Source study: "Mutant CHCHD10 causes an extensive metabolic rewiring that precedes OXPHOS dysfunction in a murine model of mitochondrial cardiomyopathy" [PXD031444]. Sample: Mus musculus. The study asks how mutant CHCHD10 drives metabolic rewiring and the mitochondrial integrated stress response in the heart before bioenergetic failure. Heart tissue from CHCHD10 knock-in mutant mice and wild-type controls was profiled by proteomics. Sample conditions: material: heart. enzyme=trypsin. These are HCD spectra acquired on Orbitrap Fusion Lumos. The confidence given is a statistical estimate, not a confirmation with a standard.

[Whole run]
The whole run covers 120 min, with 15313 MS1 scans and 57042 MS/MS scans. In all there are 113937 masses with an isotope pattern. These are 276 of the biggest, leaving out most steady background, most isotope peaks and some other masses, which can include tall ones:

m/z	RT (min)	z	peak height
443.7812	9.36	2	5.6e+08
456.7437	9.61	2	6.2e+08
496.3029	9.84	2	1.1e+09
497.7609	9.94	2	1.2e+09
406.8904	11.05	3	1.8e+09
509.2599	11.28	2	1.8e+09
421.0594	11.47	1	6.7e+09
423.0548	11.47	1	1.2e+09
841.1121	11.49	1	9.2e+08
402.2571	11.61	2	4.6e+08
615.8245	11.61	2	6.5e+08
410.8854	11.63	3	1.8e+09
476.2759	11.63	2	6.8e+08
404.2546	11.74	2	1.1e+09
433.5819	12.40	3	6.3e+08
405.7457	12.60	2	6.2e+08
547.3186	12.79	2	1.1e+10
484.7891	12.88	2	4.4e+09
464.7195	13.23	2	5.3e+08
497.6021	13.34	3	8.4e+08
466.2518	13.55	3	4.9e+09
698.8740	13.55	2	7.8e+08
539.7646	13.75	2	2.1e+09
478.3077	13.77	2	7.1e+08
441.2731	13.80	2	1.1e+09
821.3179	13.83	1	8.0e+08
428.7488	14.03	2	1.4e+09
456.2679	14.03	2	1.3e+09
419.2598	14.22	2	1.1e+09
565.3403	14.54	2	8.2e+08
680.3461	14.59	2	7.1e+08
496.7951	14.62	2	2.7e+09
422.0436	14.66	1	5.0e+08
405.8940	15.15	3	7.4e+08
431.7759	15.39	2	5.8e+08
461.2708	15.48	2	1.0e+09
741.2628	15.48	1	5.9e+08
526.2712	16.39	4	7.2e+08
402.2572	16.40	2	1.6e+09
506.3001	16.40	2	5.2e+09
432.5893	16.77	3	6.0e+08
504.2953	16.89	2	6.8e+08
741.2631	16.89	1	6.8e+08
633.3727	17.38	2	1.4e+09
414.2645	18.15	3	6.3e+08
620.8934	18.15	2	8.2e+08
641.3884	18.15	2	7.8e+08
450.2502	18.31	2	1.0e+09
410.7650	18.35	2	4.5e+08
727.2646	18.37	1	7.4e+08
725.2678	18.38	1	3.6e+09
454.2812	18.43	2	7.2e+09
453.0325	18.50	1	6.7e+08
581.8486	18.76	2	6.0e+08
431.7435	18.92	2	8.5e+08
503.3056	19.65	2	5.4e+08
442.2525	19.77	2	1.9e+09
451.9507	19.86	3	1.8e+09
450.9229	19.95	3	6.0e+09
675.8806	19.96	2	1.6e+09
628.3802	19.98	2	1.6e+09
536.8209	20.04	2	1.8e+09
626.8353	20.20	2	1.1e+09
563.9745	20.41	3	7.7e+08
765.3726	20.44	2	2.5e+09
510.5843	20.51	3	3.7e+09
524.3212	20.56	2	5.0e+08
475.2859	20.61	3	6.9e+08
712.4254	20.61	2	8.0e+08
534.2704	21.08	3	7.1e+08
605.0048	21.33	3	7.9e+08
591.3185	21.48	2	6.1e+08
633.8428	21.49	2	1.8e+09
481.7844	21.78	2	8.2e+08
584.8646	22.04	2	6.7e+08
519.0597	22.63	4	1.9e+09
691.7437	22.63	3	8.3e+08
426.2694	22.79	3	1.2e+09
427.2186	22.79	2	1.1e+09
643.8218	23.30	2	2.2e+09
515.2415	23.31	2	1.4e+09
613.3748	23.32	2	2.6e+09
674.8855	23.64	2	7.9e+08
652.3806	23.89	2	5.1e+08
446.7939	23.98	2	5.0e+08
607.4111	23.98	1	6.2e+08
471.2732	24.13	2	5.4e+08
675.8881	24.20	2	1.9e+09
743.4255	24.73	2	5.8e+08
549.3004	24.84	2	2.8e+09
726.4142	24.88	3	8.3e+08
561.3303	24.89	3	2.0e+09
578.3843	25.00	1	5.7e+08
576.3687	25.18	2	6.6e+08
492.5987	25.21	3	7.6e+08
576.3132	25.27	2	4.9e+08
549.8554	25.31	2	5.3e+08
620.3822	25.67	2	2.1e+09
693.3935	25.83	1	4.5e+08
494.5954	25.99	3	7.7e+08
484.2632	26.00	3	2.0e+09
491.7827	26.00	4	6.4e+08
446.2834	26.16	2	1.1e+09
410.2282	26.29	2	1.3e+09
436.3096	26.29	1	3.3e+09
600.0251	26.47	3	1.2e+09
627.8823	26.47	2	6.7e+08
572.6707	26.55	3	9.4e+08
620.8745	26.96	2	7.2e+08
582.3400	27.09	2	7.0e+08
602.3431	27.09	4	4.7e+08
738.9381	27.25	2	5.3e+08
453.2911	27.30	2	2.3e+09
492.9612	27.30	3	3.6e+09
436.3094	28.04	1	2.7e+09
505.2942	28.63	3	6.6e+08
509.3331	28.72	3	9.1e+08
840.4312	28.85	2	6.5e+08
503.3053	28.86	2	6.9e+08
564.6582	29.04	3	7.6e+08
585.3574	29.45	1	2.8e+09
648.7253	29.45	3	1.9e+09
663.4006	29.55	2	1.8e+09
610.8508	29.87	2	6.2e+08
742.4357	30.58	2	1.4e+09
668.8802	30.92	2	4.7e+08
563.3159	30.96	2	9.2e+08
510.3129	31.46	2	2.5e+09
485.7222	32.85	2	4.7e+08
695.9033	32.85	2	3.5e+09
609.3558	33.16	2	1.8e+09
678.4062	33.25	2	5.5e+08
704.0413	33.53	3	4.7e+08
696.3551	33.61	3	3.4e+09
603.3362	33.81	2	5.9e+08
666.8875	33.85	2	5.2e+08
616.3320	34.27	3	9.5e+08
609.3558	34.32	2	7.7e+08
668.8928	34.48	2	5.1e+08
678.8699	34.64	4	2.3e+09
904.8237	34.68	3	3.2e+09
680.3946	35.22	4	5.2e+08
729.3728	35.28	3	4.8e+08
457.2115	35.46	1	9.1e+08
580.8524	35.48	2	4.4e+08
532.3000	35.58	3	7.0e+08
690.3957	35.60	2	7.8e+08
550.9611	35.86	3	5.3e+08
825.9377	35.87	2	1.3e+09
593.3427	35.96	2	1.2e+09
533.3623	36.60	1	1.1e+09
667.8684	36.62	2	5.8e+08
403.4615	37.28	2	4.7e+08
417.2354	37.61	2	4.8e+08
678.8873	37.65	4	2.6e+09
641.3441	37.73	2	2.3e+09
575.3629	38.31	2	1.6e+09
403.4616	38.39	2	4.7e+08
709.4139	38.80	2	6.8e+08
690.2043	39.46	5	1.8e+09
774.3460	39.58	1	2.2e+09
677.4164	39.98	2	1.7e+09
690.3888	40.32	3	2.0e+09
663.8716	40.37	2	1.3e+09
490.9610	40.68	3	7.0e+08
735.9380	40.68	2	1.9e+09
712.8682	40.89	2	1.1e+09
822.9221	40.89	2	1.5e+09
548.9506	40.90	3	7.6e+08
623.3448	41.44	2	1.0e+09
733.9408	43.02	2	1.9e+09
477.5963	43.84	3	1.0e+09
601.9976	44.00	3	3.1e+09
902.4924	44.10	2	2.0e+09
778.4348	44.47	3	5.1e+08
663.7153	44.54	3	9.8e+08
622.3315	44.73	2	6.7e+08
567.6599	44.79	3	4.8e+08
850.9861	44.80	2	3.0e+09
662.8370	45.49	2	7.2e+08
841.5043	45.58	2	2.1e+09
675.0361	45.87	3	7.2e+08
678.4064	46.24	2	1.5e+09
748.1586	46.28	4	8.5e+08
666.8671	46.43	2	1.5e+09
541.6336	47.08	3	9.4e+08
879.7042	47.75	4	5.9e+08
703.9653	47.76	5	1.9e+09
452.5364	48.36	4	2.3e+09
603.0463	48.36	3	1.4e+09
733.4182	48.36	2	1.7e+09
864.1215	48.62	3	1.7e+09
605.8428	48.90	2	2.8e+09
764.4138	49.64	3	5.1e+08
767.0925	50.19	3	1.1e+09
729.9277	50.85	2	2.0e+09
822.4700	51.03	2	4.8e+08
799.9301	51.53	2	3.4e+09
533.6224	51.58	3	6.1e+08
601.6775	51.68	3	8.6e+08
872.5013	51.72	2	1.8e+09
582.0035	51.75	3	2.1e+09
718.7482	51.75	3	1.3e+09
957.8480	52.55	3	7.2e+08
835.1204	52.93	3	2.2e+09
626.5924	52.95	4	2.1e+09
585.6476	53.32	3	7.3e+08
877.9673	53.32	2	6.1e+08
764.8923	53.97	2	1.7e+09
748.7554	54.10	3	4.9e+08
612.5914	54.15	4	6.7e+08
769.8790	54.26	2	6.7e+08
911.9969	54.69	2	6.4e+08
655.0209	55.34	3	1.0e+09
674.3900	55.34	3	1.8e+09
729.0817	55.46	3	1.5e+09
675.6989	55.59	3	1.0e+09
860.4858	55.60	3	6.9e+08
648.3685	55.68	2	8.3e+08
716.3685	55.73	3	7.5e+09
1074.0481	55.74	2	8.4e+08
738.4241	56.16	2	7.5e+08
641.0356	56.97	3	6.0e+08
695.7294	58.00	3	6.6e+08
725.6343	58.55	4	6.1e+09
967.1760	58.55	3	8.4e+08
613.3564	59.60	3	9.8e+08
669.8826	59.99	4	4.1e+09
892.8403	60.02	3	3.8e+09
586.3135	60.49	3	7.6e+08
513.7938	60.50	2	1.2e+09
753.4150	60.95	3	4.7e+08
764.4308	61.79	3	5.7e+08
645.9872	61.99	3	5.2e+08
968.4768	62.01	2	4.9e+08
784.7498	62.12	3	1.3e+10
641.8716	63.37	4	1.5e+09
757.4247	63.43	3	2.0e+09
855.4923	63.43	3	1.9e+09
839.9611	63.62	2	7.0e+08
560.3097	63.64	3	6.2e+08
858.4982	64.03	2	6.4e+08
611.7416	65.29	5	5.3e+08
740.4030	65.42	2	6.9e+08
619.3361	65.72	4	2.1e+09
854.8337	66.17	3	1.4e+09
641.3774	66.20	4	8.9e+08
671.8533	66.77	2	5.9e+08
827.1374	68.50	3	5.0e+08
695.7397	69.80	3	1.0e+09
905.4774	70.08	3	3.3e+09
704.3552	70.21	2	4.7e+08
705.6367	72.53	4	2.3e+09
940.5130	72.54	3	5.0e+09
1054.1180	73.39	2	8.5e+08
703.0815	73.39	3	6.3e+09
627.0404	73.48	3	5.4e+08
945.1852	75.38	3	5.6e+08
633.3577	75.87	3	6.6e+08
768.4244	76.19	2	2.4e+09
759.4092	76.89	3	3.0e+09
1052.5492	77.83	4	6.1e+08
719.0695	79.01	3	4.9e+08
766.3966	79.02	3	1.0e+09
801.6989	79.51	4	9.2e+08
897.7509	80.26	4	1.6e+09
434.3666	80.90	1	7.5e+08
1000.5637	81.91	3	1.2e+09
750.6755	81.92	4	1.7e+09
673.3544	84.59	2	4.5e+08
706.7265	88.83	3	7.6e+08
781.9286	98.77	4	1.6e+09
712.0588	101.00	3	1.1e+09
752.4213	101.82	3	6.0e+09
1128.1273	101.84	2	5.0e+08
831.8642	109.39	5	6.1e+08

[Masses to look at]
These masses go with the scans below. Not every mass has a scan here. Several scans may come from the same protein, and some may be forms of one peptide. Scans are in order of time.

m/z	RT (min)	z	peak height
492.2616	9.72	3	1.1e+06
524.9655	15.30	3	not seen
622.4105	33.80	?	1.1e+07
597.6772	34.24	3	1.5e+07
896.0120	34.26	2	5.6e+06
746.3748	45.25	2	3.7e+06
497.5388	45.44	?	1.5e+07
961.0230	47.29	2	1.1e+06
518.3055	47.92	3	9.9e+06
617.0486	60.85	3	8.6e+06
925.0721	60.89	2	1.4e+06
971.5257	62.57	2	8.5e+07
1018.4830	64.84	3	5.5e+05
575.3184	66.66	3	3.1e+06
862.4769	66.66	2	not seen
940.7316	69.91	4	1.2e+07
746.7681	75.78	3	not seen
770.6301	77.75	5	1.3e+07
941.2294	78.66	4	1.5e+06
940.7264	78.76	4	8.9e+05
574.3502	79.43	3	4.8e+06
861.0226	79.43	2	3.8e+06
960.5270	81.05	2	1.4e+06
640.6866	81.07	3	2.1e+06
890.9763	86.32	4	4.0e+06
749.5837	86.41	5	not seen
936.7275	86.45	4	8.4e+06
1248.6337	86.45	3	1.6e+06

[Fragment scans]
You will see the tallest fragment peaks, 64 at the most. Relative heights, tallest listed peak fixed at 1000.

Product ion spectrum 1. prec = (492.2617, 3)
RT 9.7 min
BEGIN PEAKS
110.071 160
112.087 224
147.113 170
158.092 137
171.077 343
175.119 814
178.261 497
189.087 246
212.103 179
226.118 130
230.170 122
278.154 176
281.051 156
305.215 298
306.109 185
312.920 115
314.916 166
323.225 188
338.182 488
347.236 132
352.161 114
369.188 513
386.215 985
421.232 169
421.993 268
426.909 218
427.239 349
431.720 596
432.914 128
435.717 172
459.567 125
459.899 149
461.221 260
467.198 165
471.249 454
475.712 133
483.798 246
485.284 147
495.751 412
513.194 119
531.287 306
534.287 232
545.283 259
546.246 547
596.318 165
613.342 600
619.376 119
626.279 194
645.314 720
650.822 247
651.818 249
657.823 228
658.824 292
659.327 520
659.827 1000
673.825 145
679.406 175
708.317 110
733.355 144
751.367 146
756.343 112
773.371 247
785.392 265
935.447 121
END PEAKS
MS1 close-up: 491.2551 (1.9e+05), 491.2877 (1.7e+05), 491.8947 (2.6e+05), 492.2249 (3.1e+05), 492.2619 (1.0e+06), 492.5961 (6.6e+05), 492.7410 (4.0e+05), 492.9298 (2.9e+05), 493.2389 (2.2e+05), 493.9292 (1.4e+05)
Putative peptide: (tmtpro)-NDRGDQVPNR
How sure: secure, 99%
Peak labels: 112.087: immonium R-NH3 | 158.092: y1-NH3 | 175.119: y1 | 305.215: intact tag | 369.188: y3-NH3 | 386.215: y3 | 431.720: b5^2+ | 471.249: y8^2+ | 485.284: y4 | 495.751: b6^2+ | 534.287: b2 | 545.283: b7^2+ | 596.318: y5-NH3 | 613.342: y5 | 785.392: y7

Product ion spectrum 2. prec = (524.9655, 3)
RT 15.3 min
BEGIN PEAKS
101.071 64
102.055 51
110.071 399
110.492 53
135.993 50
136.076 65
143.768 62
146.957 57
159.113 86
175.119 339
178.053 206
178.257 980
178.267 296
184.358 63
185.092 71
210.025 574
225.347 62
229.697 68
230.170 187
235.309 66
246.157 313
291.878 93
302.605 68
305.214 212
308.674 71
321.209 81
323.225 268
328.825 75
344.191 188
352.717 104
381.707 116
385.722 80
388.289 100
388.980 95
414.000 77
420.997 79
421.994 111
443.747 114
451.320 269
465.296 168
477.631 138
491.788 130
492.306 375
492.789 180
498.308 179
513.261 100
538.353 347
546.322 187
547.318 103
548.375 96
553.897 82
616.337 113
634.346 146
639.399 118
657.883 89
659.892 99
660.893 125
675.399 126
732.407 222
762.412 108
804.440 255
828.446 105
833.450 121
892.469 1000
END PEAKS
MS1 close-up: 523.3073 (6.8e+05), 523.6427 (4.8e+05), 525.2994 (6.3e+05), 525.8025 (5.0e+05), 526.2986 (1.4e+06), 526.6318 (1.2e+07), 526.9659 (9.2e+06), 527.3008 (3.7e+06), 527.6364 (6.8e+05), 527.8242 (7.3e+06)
Putative peptide: (tmtpro)-GAGGSAGATTSK(tmtpro)
How sure: probable, 90%
Peak labels: 305.214: intact tag | 451.320: y1 | 538.353: y2 | 547.318: b4 | 616.337: b5-H2O | 634.346: b5 | 639.399: y3 | 762.412: b7 | 833.450: b8

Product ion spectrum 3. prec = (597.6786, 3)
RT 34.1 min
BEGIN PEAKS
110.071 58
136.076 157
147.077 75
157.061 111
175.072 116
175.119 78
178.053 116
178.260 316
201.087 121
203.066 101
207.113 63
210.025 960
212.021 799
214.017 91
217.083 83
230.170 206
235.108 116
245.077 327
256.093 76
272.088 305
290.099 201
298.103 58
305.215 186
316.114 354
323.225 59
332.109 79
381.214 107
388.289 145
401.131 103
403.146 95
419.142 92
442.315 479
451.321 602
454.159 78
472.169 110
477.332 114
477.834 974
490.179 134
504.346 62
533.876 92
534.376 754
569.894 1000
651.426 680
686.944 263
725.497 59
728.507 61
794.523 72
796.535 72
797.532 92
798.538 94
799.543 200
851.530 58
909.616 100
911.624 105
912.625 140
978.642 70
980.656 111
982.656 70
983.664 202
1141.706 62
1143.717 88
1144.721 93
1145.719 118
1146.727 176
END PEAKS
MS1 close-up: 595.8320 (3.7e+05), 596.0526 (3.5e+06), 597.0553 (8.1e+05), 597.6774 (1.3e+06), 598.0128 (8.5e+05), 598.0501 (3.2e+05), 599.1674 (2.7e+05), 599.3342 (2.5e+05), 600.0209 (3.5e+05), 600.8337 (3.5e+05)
Putative peptide: SSDEAYAIAK(tmtpro)K(tmtpro)
How sure: secure, 99%
Peak labels: 136.076: immonium Y | 147.077: a2 | 157.061: b2-H2O | 175.072: b2 | 201.087: internal EA | 203.066: internal SD | 207.113: internal AY-CO | 217.083: internal DE-CO | 235.108: internal AY | 245.077: internal DE | 272.088: b3-H2O | 290.099: b3 | 298.103: internal DEA-H2O | 305.215: intact tag | 316.114: internal DEA | 332.109: internal SDE | 401.131: b4-H2O | 403.146: internal SDEA | 419.142: b4 | 442.315: y2^2+ | 451.321: y1 | 472.169: b5-H2O | 477.834: y3^2+ | 490.179: b5 | 504.346: internal AK(tmtpro) | 534.376: y4^2+ | 569.894: y5^2+ | 651.426: y6^2+ | 686.944: y7^2+

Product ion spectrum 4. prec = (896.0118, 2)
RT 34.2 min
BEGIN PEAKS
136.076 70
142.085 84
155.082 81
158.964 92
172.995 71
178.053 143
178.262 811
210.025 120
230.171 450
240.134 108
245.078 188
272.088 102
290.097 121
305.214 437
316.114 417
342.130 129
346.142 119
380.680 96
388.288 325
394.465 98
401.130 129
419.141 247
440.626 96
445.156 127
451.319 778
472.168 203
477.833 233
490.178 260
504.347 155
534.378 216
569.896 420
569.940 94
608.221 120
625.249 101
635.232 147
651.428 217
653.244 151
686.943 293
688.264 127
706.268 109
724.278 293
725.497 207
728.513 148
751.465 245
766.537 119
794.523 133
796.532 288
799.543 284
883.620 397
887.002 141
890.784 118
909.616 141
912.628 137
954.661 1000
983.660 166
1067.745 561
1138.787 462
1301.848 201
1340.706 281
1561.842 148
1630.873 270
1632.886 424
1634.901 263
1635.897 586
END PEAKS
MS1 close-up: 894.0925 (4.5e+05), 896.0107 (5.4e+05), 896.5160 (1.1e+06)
Same neutral mass as scan 3, at another charge and at about the same time. Recurring here: scan 3's b3, b4, b5, y1, y5^2+, y6^2+ and y7^2+.
Putative peptide: SSDEAYAIAK(tmtpro)K(tmtpro)
How sure: secure, 99%
Peak labels: 136.076: immonium Y | 245.078: internal DE | 272.088: b3-H2O | 290.097: b3 | 305.214: intact tag | 316.114: internal DEA | 401.130: b4-H2O | 419.141: b4 | 451.319: y1 | 472.168: b5-H2O | 490.178: b5 | 504.347: internal AK(tmtpro) | 569.896: y5^2+ | 625.249: a6 | 635.232: b6-H2O | 651.428: y6^2+ | 653.244: b6 | 686.943: y7^2+ | 706.268: b7-H2O | 724.278: b7 | 751.465: y8^2+ | 883.620: y2 | 887.002: p-H2O^2+ | 954.661: y3 | 1067.745: y4 | 1138.787: y5 | 1301.848: y6 | 1340.706: b10

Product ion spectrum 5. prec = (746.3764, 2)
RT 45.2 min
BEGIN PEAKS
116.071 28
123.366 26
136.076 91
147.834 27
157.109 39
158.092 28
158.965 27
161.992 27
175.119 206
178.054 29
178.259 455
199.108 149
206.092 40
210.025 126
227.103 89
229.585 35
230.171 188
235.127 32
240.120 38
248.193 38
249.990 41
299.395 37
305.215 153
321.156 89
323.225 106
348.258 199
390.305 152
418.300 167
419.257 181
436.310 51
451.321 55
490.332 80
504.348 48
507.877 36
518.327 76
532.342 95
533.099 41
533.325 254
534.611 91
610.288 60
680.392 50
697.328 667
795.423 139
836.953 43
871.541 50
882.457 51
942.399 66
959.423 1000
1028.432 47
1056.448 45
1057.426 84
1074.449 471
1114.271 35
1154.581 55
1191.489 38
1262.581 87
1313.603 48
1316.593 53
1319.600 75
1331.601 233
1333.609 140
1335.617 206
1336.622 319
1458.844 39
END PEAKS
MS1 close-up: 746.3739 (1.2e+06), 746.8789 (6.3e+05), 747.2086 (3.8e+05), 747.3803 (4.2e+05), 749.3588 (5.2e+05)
Putative peptide: (tmtpro)-IN(deam)FDSNSAYR
How sure: secure, 99%
Peak labels: 136.076: immonium Y | 157.109: y1-H2O | 158.092: y1-NH3 | 175.119: y1 | 305.215: intact tag | 321.156: y2-NH3 | 390.305: a1 | 418.300: b1 | 533.325: b2 | 610.288: y5 | 680.392: b3 | 697.328: y6 | 795.423: b4 | 882.457: b5 | 942.399: y8-NH3 | 959.423: y8 | 1056.448: y9-H2O | 1057.426: y9-NH3 | 1074.449: y9 | 1154.581: b8

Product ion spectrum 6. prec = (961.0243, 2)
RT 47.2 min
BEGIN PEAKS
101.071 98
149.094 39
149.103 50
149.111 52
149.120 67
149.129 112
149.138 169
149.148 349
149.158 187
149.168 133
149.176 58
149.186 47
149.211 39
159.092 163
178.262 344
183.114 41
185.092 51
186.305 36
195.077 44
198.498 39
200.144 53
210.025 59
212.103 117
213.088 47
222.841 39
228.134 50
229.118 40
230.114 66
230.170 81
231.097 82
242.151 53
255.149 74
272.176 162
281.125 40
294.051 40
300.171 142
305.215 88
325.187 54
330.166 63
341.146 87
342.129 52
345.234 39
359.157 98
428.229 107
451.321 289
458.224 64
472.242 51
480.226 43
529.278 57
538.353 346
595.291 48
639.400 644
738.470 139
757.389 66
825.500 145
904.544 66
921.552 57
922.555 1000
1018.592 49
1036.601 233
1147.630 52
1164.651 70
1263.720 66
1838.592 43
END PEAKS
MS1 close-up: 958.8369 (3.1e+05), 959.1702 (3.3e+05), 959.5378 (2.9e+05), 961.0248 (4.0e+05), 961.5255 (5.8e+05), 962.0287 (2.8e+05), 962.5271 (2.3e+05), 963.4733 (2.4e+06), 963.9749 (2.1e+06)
Putative peptide: WLQTEVQNPSVTSK(tmtpro)
How sure: secure, 99%
Peak labels: 101.071: immonium Q | 159.092: immonium W | 185.092: internal PS | 212.103: internal NP | 213.088: internal TE-H2O | 228.134: internal VQ | 229.118: internal EV | 230.114: internal QT | 231.097: internal TE | 242.151: internal LQ | 272.176: a2 | 300.171: b2 | 305.215: intact tag | 330.166: internal TEV | 341.146: internal QTE-H2O | 359.157: internal QTE | 428.229: b3 | 451.321: y1 | 458.224: internal QTEV | 472.242: internal LQTE | 529.278: b4 | 538.353: y2 | 639.400: y3 | 738.470: y4 | 757.389: b6 | 825.500: y5 | 904.544: y6-H2O | 922.555: y6 | 1018.592: y7-H2O | 1036.601: y7 | 1147.630: y8-NH3 | 1164.651: y8 | 1263.720: y9

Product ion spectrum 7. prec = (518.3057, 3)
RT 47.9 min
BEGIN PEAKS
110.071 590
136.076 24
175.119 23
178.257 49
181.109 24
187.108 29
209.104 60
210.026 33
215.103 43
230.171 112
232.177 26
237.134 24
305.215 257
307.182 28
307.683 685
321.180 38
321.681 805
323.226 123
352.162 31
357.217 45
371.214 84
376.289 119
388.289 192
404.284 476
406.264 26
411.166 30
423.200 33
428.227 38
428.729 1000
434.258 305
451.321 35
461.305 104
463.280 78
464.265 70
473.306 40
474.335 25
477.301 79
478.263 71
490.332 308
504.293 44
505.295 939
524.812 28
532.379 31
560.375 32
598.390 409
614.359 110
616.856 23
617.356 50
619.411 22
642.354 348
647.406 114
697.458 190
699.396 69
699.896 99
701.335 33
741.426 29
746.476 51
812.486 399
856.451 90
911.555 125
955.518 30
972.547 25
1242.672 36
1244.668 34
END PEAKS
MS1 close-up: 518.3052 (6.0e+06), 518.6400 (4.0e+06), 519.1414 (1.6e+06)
Putative peptide: (tmtpro)-EAHVDVK(tmtpro)F
How sure: secure, 99%
Peak labels: 110.071: immonium H | 181.109: internal AH-CO | 187.108: internal VD-CO | 209.104: internal AH | 215.103: internal VD | 237.134: internal HV | 305.215: intact tag | 321.681: b3^2+ | 352.162: internal HVD | 371.214: b4^2+ | 406.264: a1 | 423.200: internal AHVD | 428.729: b5^2+ | 434.258: b1 | 477.301: a2 | 478.263: b6^2+ | 505.295: b2 | 524.812: y6^2+ | 532.379: internal VK(tmtpro) | 598.390: y2 | 614.359: a3 | 642.354: b3 | 647.406: internal DVK(tmtpro) | 697.458: y3 | 741.426: b4 | 746.476: internal VDVK(tmtpro) | 812.486: y4 | 856.451: b5 | 911.555: y5 | 955.518: b6

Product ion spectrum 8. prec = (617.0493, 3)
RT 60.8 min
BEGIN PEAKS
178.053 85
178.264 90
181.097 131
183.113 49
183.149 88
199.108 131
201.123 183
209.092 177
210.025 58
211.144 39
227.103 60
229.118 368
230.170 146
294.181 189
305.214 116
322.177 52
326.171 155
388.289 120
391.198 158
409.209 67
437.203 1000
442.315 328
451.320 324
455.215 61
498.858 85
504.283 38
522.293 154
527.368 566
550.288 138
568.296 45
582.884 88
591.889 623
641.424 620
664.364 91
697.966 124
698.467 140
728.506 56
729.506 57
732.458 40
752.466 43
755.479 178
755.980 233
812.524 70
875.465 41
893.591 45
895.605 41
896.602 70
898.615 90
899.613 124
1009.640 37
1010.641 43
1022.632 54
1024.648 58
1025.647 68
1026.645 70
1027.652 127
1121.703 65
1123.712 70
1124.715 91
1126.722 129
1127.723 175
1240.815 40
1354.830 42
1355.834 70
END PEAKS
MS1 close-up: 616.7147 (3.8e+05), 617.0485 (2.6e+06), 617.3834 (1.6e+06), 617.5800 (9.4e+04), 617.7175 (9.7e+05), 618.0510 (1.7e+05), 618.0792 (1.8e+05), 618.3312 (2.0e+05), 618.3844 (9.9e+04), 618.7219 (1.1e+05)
Putative peptide: EPIDIVEGIK(tmtpro)K(tmtpro)
How sure: secure, 99%
Peak labels: 183.149: internal PI-CO | 199.108: a2 | 201.123: internal ID-CO | 209.092: b2-H2O | 211.144: internal PI | 227.103: b2 | 229.118: internal ID | 305.214: intact tag | 322.177: b3-H2O | 326.171: internal PID | 437.203: b4-H2O | 442.315: y2^2+ | 451.320: y1 | 455.215: b4 | 498.858: y3^2+ | 527.368: y4^2+ | 550.288: b5-H2O | 568.296: b5 | 582.884: y5-H2O^2+ | 591.889: y5^2+ | 641.424: y6^2+ | 697.966: y7^2+ | 698.467: y7^2+ iso1 | 732.458: internal EGIK(tmtpro) | 755.479: y8^2+ | 755.980: y8^2+ iso1

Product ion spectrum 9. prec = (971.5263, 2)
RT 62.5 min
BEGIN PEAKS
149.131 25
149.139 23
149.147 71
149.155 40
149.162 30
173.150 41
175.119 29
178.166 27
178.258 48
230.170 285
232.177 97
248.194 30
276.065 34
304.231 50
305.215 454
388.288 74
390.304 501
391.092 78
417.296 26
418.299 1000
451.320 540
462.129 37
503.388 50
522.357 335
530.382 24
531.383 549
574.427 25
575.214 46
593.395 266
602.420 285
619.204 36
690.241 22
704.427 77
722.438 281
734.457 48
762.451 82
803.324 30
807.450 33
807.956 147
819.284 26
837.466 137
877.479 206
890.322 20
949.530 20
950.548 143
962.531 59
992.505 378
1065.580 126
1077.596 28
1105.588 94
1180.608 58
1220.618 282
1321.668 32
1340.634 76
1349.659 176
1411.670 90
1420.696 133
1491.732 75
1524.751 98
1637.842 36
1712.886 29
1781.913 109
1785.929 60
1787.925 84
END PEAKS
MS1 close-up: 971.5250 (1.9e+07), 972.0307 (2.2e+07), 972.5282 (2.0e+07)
Putative peptide: (tmtpro)-ILAC(cam)DDLDEAAK(tmtpro)
How sure: secure, 99%
Peak labels: 276.065: internal C(cam)D | 305.215: intact tag | 390.304: a1 | 391.092: internal C(cam)DD | 418.299: b1 | 451.320: y1 | 462.129: internal AC(cam)DD | 503.388: a2 | 522.357: y2 | 531.383: b2 | 574.427: a3 | 593.395: y3 | 602.420: b3 | 704.427: y4-H2O | 722.438: y4 | 734.457: a4 | 762.451: b4 | 837.466: y5 | 877.479: b5 | 950.548: y6 | 992.505: b6 | 1065.580: y7 | 1077.596: a7 | 1105.588: b7 | 1180.608: y8 | 1220.618: b8 | 1321.668: a9 | 1340.634: y9 | 1349.659: b9 | 1411.670: y10 | 1420.696: b10 | 1491.732: b11 | 1524.751: y11

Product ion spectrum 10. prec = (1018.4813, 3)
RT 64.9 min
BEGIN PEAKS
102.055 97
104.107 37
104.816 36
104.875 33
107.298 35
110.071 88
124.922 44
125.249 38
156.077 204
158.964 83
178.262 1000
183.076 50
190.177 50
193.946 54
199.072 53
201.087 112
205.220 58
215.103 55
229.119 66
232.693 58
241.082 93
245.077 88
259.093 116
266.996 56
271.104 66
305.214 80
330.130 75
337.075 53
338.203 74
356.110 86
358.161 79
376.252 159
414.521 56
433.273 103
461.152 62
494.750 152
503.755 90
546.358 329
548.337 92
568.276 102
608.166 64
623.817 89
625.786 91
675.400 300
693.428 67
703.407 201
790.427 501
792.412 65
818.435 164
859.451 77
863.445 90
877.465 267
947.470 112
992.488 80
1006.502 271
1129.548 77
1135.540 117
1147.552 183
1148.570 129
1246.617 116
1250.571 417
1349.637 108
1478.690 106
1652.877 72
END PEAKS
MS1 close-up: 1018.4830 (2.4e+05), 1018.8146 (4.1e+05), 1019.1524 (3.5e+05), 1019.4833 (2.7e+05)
Putative peptide: (tmtpro)-AGLEDSEEDVEEAEVEAEDK(tmtpro)DH
How sure: secure, 99%
Peak labels: 102.055: immonium E | 110.071: immonium H | 156.077: y1 | 183.076: internal EA-H2O | 201.087: internal EA | 215.103: internal DV | 229.119: internal VE | 241.082: internal EE-H2O | 245.077: internal ED | 259.093: internal EE | 271.104: y2 | 305.214: intact tag | 330.130: internal EEA | 358.161: internal LED | 376.252: b1 | 433.273: b2 | 461.152: internal EDSE | 546.358: b3 | 548.337: internal DK(tmtpro) | 623.817: y8^2+ | 675.400: b4 | 703.407: y3 | 790.427: b5 | 792.412: internal EDK(tmtpro)D | 818.435: y4 | 859.451: b6-H2O | 877.465: b6 | 947.470: y5 | 1006.502: b7 | 1129.548: y7-H2O | 1135.540: b8 | 1147.552: y7 | 1246.617: y8 | 1250.571: b9 | 1349.637: b10 | 1478.690: b11

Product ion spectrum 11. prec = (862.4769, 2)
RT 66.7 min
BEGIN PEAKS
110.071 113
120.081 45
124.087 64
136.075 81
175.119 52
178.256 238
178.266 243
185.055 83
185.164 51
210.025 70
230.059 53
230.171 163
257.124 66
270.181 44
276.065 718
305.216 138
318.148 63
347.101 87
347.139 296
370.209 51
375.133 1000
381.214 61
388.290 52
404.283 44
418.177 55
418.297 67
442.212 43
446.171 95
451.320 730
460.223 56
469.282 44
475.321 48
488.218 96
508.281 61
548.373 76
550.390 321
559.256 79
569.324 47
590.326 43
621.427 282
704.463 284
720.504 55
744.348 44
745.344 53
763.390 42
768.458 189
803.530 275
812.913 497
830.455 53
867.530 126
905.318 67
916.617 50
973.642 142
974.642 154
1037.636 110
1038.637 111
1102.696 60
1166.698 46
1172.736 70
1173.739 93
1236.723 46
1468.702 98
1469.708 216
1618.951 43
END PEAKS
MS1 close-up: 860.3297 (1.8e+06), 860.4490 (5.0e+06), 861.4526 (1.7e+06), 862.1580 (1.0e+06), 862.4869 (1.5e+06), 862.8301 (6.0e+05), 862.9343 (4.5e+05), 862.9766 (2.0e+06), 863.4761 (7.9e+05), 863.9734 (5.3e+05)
Putative peptide: C(cam)DVIAQGIVM(ox)AVK(tmtpro)
How sure: secure, 99%
Peak labels: 257.124: internal AQG | 270.181: internal GIV | 276.065: b2 | 305.216: intact tag | 318.148: internal VM(ox)A | 347.139: a3 | 370.209: internal IAQG | 375.133: b3 | 451.320: y1 | 460.223: a4 | 488.218: b4 | 550.390: y2 | 559.256: b5 | 621.427: y3 | 704.463: y4-CH4SO | 768.458: y4 | 803.530: y5-CH4SO | 867.530: y5 | 916.617: y6-CH4SO | 973.642: y7-CH4SO | 974.642: y7-CH4SO iso1 | 1037.636: y7 | 1038.637: y7 iso1 | 1172.736: y9-CH4SO | 1173.739: y9-CH4SO iso1 | 1236.723: y9

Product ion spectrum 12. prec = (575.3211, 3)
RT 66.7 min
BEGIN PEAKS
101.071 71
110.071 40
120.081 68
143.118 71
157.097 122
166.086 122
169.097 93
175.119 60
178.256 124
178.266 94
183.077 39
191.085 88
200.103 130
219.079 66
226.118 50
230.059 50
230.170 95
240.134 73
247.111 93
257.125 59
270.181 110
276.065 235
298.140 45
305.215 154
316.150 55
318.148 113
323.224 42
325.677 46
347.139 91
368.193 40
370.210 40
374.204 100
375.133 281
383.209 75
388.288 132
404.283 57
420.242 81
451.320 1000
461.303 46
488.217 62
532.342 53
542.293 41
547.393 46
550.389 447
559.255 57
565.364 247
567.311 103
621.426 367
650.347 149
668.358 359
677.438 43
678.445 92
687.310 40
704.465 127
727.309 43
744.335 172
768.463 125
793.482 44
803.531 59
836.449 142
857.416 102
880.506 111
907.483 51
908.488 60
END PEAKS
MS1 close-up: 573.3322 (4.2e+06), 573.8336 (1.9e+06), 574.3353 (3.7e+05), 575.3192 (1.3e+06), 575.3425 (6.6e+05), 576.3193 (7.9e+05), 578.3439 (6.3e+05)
Same neutral mass as scan 11, at another charge and at about the same time. Shared peaks include scan 11's b2, b3, b4, b5, y1, y2, y3 and y4.
Putative peptide: C(cam)DVIAQGIVM(ox)AVK(tmtpro)
How sure: secure, 99%
Peak labels: 101.071: immonium Q | 191.085: internal M(ox)A-CO | 200.103: internal AQ | 219.079: internal M(ox)A | 247.111: internal VM(ox) | 257.125: internal AQG | 270.181: internal GIV | 276.065: b2 | 305.215: intact tag | 318.148: internal VM(ox)A | 347.139: a3 | 370.210: internal IAQG | 375.133: b3 | 451.320: y1 | 488.217: b4 | 550.389: y2 | 559.255: b5 | 621.426: y3 | 687.310: b6 | 704.465: y4-CH4SO | 727.309: b7-NH3 | 744.335: b7 | 768.463: y4 | 803.531: y5-CH4SO | 857.416: b8

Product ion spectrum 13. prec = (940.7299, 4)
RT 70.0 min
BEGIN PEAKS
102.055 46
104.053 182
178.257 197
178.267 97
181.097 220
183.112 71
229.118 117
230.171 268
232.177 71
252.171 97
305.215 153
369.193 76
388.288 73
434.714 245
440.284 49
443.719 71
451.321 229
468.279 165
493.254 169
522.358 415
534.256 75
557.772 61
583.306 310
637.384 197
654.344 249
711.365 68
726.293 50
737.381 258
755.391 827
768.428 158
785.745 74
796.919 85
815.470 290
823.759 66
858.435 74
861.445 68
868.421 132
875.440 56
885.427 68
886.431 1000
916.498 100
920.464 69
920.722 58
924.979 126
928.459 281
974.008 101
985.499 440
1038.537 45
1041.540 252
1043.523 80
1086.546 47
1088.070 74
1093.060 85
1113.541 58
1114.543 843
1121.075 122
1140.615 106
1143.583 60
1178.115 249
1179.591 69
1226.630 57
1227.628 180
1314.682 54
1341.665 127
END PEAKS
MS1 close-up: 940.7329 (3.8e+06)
Putative peptide: (tmtpro)-YDATMVEINPM(ox)VEDSDGK(tmtpro)VLC(cam)MDAK(tmtpro)
How sure: secure, 99%
Peak labels: 102.055: immonium E | 104.053: immonium M | 229.118: internal VE | 305.215: intact tag | 440.284: a1 | 451.321: y1 | 468.279: b1 | 522.358: y2 | 583.306: b2 | 637.384: y3 | 654.344: b3 | 737.381: b4-H2O | 755.391: b4 | 768.428: y4 | 815.470: y9^2+ | 858.435: a5 | 868.421: b5-H2O | 886.431: b5 | 916.498: y11^2+ | 928.459: y5 | 974.008: y12^2+ | 985.499: b6 | 1038.537: y13^2+ | 1041.540: y6 | 1086.546: a7 | 1088.070: y14^2+ | 1114.543: b7 | 1140.615: y7 | 1227.628: b8 | 1314.682: y18-H2O^2+ | 1341.665: b9

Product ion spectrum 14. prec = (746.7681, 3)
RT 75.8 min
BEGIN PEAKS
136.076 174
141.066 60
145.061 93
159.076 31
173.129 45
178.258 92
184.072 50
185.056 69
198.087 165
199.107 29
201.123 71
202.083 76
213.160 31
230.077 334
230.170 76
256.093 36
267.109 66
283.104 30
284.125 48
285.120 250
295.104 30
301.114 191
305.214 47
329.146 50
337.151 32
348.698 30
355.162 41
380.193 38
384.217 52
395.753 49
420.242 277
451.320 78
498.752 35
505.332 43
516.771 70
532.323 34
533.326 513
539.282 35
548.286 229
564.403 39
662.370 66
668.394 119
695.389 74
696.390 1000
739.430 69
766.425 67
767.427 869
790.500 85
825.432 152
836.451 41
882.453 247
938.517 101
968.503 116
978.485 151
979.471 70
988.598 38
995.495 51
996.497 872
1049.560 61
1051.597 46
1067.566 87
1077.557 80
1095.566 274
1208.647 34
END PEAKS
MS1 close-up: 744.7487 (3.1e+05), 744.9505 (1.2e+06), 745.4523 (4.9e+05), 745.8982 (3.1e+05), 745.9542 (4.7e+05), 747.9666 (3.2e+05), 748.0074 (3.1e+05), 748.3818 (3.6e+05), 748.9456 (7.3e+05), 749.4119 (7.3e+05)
Putative peptide: (tmtpro)-EEVYIIQAPTPEIK(tmtpro)
How sure: probable, 90%
Peak labels: 136.076: immonium Y | 305.214: intact tag | 395.753: y4^2+ | 451.320: y1 | 564.403: y2 | 662.370: b3 | 790.500: y4 | 825.432: b4 | 938.517: b5 | 988.598: y6 | 1051.597: b6

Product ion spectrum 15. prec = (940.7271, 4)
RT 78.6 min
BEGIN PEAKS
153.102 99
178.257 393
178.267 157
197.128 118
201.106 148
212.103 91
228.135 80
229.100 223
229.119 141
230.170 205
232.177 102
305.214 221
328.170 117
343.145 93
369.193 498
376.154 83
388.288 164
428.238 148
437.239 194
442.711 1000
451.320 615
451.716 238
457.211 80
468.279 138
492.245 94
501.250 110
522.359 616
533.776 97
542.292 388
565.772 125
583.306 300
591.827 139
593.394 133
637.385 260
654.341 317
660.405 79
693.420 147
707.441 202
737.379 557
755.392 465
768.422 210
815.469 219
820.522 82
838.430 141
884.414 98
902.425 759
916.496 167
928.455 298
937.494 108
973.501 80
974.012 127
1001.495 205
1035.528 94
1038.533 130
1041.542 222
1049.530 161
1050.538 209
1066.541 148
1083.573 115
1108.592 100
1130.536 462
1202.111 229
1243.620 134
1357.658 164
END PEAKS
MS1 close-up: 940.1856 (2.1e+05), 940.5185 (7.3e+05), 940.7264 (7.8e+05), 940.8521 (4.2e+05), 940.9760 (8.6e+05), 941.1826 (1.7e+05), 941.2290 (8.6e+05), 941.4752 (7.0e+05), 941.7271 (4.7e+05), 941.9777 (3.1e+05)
Same precursor as scan 13, but 9 min later. A modification may sit on another residue here, which would move the fragments between the two sites. Recurring here: that scan's y3, y4, y5, y6, y9^2+, y11^2+, y12^2+ and y13^2+.
Putative peptide: (tmtpro)-YDATM(ox)VEINPMVEDSDGK(tmtpro)VLC(cam)MDAK(tmtpro)
How sure: secure, 99%
Peak labels: 201.106: internal PM-CO | 212.103: internal NP | 228.135: internal IN | 229.100: internal PM | 229.119: internal VE | 305.214: intact tag | 328.170: internal PMV | 343.145: internal NPM | 376.154: internal M(ox)VE | 451.320: y1 | 457.211: internal PMVE | 468.279: b1 | 522.359: y2 | 583.306: b2 | 637.385: y3 | 654.341: b3 | 737.379: b4-H2O | 755.392: b4 | 768.422: y4 | 815.469: y9^2+ | 838.430: b5-CH4SO | 884.414: b5-H2O | 902.425: b5 | 916.496: y11^2+ | 928.455: y5 | 937.494: b6-CH4SO | 973.501: a6 | 974.012: y12^2+ | 1001.495: b6 | 1038.533: y13^2+ | 1041.542: y6 | 1066.541: b7-CH4SO | 1130.536: b7 | 1202.111: y16^2+ | 1243.620: b8 | 1357.658: b9
Another precursor seems to contribute: (tmtpro)-LGEHNIDVLEGNEQFINAAK(tmtpro), 3+, precursor 940.51. Ions: 593.394: y3 | 707.441: y4 | 820.522: y5 | 1083.573: b7

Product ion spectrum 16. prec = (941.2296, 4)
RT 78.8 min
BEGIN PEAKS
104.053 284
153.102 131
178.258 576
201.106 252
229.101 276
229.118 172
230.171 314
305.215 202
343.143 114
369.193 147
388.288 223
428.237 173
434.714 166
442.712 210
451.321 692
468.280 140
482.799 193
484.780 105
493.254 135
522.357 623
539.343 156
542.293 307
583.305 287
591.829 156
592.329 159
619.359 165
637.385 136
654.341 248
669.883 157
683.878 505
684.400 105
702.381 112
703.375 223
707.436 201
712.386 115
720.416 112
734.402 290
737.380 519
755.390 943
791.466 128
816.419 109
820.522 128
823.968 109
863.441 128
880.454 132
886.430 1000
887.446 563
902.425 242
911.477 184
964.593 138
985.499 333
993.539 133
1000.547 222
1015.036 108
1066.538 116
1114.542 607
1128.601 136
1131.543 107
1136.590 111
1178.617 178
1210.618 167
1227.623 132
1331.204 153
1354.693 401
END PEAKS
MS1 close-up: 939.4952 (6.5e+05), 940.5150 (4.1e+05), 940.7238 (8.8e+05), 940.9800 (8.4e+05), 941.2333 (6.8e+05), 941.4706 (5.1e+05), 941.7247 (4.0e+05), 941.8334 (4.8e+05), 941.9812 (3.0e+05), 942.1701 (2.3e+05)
Putative peptide: (tmtpro)-YDATMVEINPMVEDSDGK(tmtpro)VLC(cam)M(ox)DAK(tmtpro) as its M+2 isotope
How sure: uncertain, 60%
Also possible: (tmtpro)-YDATMVEINPM(ox)VEDSDGK(tmtpro)VLC(cam)MDAK(tmtpro) as its M+2 isotope (outside chance, 25%)
Peak labels (top candidate): 104.053: immonium M | 305.215: intact tag | 343.143: internal NPM | 451.321: y1 | 468.280: b1 | 522.357: y2 | 583.305: b2 | 637.385: y3 | 654.341: b3 | 737.380: b4-H2O | 755.390: b4 | 880.454: y5-CH4SO | 886.430: b5 | 985.499: b6 | 993.539: y6-CH4SO | 1114.542: b7 | 1227.623: b8

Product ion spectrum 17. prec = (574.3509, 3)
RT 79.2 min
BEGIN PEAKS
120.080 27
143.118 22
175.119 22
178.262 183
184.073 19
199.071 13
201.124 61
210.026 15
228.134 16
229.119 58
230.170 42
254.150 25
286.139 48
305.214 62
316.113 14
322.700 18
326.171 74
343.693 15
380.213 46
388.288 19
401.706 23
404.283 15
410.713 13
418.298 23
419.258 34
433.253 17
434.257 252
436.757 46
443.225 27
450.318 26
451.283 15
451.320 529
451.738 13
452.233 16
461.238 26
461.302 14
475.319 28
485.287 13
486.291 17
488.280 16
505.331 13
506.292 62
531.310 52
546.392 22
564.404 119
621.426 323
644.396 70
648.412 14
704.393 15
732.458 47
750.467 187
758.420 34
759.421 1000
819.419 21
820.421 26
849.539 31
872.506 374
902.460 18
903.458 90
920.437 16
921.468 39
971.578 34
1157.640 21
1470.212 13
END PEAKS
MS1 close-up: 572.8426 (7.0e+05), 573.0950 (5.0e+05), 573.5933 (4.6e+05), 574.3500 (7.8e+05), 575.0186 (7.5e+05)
Putative peptide: (tmtpro)-EPIDIVEGIK(tmtpro)
How sure: secure, 99%
Peak labels: 201.124: internal ID-CO | 229.119: internal ID | 286.139: internal VEG | 305.214: intact tag | 326.171: internal PID | 434.257: b1 | 451.320: y1 | 531.310: b2 | 546.392: y2-H2O | 564.404: y2 | 621.426: y3 | 644.396: b3 | 732.458: y4-H2O | 750.467: y4 | 759.421: b4 | 849.539: y5 | 872.506: b5 | 971.578: b6 | 1157.640: b8

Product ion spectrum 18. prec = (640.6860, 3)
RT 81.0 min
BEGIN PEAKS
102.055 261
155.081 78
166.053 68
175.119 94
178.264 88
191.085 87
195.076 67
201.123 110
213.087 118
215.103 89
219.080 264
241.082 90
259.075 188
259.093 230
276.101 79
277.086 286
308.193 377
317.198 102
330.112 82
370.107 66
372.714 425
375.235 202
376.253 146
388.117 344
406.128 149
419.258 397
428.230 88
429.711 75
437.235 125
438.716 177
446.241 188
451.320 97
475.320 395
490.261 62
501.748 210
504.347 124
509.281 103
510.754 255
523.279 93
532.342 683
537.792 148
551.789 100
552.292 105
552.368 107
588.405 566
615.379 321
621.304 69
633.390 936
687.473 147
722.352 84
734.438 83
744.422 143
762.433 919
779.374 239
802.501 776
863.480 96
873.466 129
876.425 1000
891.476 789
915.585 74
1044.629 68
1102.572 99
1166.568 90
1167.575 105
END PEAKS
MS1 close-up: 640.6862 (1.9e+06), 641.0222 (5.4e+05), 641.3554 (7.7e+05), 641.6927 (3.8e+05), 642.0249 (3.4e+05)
Putative peptide: (tmtpro)-AVLVDLEPGTMDSIR
How sure: secure, 99%
Peak labels: 102.055: immonium E | 175.119: y1 | 375.235: y3 | 376.253: b1 | 429.711: y8-H2O^2+ | 438.716: y8^2+ | 475.320: b2 | 490.261: y4 | 588.405: b3 | 621.304: y5 | 687.473: b4 | 722.352: y6 | 779.374: y7 | 802.501: b5 | 876.425: y8 | 915.585: b6 | 1044.629: b7

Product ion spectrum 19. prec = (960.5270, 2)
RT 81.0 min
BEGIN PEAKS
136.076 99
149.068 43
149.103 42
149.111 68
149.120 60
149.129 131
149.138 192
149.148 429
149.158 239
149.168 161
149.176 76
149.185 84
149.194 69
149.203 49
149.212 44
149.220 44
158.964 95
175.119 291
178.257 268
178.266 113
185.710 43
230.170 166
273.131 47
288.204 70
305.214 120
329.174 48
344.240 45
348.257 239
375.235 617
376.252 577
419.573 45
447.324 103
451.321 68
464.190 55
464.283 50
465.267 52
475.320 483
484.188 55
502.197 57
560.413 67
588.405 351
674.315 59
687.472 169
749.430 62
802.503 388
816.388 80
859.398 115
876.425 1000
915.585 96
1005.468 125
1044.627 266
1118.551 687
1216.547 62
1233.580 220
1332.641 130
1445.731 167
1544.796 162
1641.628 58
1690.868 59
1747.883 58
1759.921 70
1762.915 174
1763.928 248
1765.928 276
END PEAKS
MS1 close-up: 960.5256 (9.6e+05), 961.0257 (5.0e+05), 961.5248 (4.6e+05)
Same neutral mass as scan 18, at another charge and at about the same time. Shared peaks include scan 18's b3, b4, b5, b6, b7, y1, y3 and y8.
Putative peptide: (tmtpro)-AVLVDLEPGTMDSIR
How sure: secure, 99%
Peak labels: 175.119: y1 | 288.204: y2 | 305.214: intact tag | 348.257: a1 | 375.235: y3 | 376.252: b1 | 447.324: a2 | 475.320: b2 | 502.197: internal PGTMD | 560.413: a3 | 588.405: b3 | 687.472: b4 | 802.503: b5 | 859.398: y8-NH3 | 876.425: y8 | 915.585: b6 | 1005.468: y9 | 1044.627: b7 | 1118.551: y10 | 1216.547: y11-NH3 | 1233.580: y11 | 1332.641: y12 | 1445.731: y13 | 1544.796: y14

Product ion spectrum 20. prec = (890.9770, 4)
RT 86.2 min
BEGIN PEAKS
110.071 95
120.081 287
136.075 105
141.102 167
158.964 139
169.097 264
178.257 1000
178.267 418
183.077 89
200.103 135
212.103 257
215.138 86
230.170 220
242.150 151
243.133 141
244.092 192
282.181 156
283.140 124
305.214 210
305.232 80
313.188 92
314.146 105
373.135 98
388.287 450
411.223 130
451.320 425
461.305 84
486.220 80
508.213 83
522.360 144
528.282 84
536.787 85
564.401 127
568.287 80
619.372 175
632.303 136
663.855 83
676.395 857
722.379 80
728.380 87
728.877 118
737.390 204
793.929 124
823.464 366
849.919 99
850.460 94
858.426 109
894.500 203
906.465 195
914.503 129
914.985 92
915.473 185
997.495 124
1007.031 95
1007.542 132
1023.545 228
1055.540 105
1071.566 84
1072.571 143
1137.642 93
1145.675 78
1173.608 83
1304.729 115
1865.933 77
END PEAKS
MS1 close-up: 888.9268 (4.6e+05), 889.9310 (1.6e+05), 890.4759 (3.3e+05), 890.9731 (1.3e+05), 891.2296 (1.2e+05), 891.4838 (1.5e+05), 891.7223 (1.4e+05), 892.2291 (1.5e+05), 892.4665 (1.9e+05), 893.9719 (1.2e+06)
Putative peptide: no confident match

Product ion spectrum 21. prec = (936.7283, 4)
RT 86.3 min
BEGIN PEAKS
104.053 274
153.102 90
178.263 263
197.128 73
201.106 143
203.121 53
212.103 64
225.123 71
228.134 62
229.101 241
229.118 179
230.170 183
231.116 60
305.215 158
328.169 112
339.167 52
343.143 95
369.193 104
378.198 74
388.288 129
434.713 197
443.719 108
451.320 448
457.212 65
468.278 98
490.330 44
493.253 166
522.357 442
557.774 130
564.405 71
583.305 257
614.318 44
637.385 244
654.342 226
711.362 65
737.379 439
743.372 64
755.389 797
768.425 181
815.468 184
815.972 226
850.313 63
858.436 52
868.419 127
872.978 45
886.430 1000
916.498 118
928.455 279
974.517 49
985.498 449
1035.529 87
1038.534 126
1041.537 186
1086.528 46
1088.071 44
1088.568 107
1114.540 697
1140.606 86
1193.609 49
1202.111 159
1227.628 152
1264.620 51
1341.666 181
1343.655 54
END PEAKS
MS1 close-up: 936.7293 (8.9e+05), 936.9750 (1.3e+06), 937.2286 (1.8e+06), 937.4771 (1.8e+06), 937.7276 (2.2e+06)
Against scan 15, the neutral mass is about 16.00 Da lighter. The peaks in common include scan 15's y3, y4, y5, y6, y9^2+, y11^2+, y13^2+ and y16^2+. Shifted by that mass: scan 15's b5 to 886.430, b6 to 985.498, b7 to 1114.540, b8 to 1227.628, b9 to 1341.666.
Putative peptide: (tmtpro)-YDATMVEINPMVEDSDGK(tmtpro)VLC(cam)MDAK(tmtpro)
How sure: secure, 99%
Peak labels: 104.053: immonium M | 201.106: internal PM-CO | 203.121: internal MV-CO | 212.103: internal NP | 228.134: internal IN | 229.101: internal PM | 229.118: internal VE | 231.116: internal MV | 305.215: intact tag | 328.169: internal PMV | 343.143: internal NPM | 451.320: y1 | 457.212: internal PMVE | 468.278: b1 | 490.330: internal GK(tmtpro) | 522.357: y2 | 583.305: b2 | 637.385: y3 | 654.342: b3 | 737.379: b4-H2O | 755.389: b4 | 768.425: y4 | 815.468: y9^2+ | 815.972: y9^2+ iso1 | 858.436: a5 | 868.419: b5-H2O | 872.978: y10^2+ | 886.430: b5 | 916.498: y11^2+ | 928.455: y5 | 985.498: b6 | 1038.534: y13^2+ | 1041.537: y6 | 1088.071: y14^2+ | 1088.568: y14^2+ iso1 | 1114.540: b7 | 1140.606: y7 | 1193.609: y16-NH3^2+ | 1202.111: y16^2+ | 1227.628: b8 | 1341.666: b9 | 1343.655: b19-NH3^2+

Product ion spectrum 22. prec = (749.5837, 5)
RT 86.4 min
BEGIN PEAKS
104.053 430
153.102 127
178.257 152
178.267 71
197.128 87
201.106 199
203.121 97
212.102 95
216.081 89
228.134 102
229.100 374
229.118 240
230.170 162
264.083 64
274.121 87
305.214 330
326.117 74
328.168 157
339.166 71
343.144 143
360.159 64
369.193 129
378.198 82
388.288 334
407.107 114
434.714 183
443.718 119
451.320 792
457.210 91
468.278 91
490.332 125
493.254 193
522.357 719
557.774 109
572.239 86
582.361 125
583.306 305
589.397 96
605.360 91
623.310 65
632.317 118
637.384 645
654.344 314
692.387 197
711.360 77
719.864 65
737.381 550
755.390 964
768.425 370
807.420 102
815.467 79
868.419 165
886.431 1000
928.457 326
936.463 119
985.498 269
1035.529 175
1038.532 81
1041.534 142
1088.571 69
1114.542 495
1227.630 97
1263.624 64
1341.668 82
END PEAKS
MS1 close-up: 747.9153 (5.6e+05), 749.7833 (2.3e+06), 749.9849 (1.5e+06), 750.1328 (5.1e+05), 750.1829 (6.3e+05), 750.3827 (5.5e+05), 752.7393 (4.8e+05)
The same neutral mass as scan 21, at another charge and at about the same time. The peaks in common include that scan's y1, y2, y3, y4, y5, y6, y9^2+ and y13^2+.
Putative peptide: (tmtpro)-YDATMVEINPMVEDSDGK(tmtpro)VLC(cam)MDAK(tmtpro)
How sure: secure, 99%
Peak labels: 104.053: immonium M | 201.106: internal PM-CO | 212.102: internal NP | 228.134: internal IN | 229.100: internal PM | 229.118: internal VE | 274.121: internal LC(cam) | 305.214: intact tag | 328.168: internal PMV | 343.144: internal NPM | 360.159: internal MVE | 407.107: internal C(cam)MD | 451.320: y1 | 457.210: internal PMVE | 468.278: b1 | 490.332: internal GK(tmtpro) | 522.357: y2 | 572.239: internal PMVED | 583.306: b2 | 589.397: internal GK(tmtpro)V | 605.360: internal DGK(tmtpro) | 637.384: y3 | 654.344: b3 | 692.387: internal SDGK(tmtpro) | 737.381: b4-H2O | 755.390: b4 | 768.425: y4 | 815.467: y9^2+ | 868.419: b5-H2O | 886.431: b5 | 928.457: y5 | 985.498: b6 | 1038.532: y13^2+ | 1041.534: y6 | 1114.542: b7 | 1227.630: b8 | 1341.668: b9

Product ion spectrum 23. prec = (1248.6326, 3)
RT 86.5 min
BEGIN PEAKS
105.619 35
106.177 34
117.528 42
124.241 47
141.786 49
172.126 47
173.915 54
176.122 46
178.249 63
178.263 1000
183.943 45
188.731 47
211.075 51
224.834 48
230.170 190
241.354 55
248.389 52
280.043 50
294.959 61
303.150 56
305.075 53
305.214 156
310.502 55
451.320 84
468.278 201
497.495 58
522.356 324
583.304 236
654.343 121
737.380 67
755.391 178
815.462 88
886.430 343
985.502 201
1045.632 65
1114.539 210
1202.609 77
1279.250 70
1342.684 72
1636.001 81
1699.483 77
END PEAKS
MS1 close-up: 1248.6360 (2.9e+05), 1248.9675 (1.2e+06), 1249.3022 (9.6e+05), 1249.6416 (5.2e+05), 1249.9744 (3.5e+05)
The same neutral mass as scan 22, in a different charge state and at about the same time. Recurring here: scan 22's b3, b4, b5, b6, b7, y1, y2 and y9^2+.
Putative peptide: (tmtpro)-YDATMVEINPMVEDSDGK(tmtpro)VLC(cam)MDAK(tmtpro)
How sure: probable, 90%
Peak labels: 305.214: intact tag | 451.320: y1 | 468.278: b1 | 522.356: y2 | 583.304: b2 | 654.343: b3 | 737.380: b4-H2O | 755.391: b4 | 815.462: y9^2+ | 886.430: b5 | 985.502: b6 | 1114.539: b7

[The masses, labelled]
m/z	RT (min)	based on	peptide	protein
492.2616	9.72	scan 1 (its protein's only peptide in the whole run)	(tmtpro)-NDRGDQVPNR	Ccar1 (rests on one peptide)
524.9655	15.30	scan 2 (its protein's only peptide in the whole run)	(tmtpro)-GAGGSAGATTSK(tmtpro)	Kin (rests on one peptide)
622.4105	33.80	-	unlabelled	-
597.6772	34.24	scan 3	SSDEAYAIAK(tmtpro)K(tmtpro)	Sucla2
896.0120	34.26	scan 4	SSDEAYAIAK(tmtpro)K(tmtpro)	Sucla2
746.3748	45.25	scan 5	(tmtpro)-IN(deam)FDSNSAYR	Sucla2
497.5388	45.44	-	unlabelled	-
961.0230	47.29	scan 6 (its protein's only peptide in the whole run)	WLQTEVQNPSVTSK(tmtpro)	Ephx2 (rests on one peptide)
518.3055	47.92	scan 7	(tmtpro)-EAHVDVK(tmtpro)F	Sucla2
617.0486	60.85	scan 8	EPIDIVEGIK(tmtpro)K(tmtpro)	Sucla2
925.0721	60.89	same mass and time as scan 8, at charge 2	EPIDIVEGIK(tmtpro)K(tmtpro)	Sucla2
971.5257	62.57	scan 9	(tmtpro)-ILAC(cam)DDLDEAAK(tmtpro)	Sucla2
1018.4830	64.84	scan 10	(tmtpro)-AGLEDSEEDVEEAEVEAEDK(tmtpro)DH	Tubb1
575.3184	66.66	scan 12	C(cam)DVIAQGIVM(ox)AVK(tmtpro)	Sucla2
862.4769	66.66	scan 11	C(cam)DVIAQGIVM(ox)AVK(tmtpro)	Sucla2
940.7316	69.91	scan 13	(tmtpro)-YDATMVEINPM(ox)VEDSDGK(tmtpro)VLC(cam)MDAK(tmtpro)	Sucla2
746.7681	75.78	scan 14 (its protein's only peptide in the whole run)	(tmtpro)-EEVYIIQAPTPEIK(tmtpro)	Mcf2l (rests on one peptide)
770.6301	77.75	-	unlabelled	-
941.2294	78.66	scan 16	(tmtpro)-YDATMVEINPMVEDSDGK(tmtpro)VLC(cam)M(ox)DAK(tmtpro) as its M+2 isotope (site uncertain)	Sucla2
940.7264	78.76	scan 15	(tmtpro)-YDATM(ox)VEINPMVEDSDGK(tmtpro)VLC(cam)MDAK(tmtpro)	Sucla2
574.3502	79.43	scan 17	(tmtpro)-EPIDIVEGIK(tmtpro)	Sucla2
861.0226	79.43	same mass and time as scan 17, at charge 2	(tmtpro)-EPIDIVEGIK(tmtpro)	Sucla2
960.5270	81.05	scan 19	(tmtpro)-AVLVDLEPGTMDSIR	Tubb1
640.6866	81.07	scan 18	(tmtpro)-AVLVDLEPGTMDSIR	Tubb1
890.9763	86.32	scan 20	unlabelled	-
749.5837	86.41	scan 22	(tmtpro)-YDATMVEINPMVEDSDGK(tmtpro)VLC(cam)MDAK(tmtpro)	Sucla2
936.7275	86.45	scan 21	(tmtpro)-YDATMVEINPMVEDSDGK(tmtpro)VLC(cam)MDAK(tmtpro)	Sucla2
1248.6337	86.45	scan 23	(tmtpro)-YDATMVEINPMVEDSDGK(tmtpro)VLC(cam)MDAK(tmtpro)	Sucla2

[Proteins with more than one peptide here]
- Scans 3, 4, 5, 7, 8, 9, 11, 12, 13, 15, 16, 17, 21, 22 and 23: 8 peptides of Succinate--CoA ligase [ADP-forming] subunit beta, mitochondrial (Sucla2, Q9Z2I9). These scans cover residues 79-89, 206-216, 250-284, 384-396, 427-438 and 452-459 of its 463 residues.
- Scans 10, 18 and 19: 2 peptides of Tubulin beta-1 chain (Tubb1, A2AQ07). These scans cover residues 63-77 and 430-451 of its 451 residues.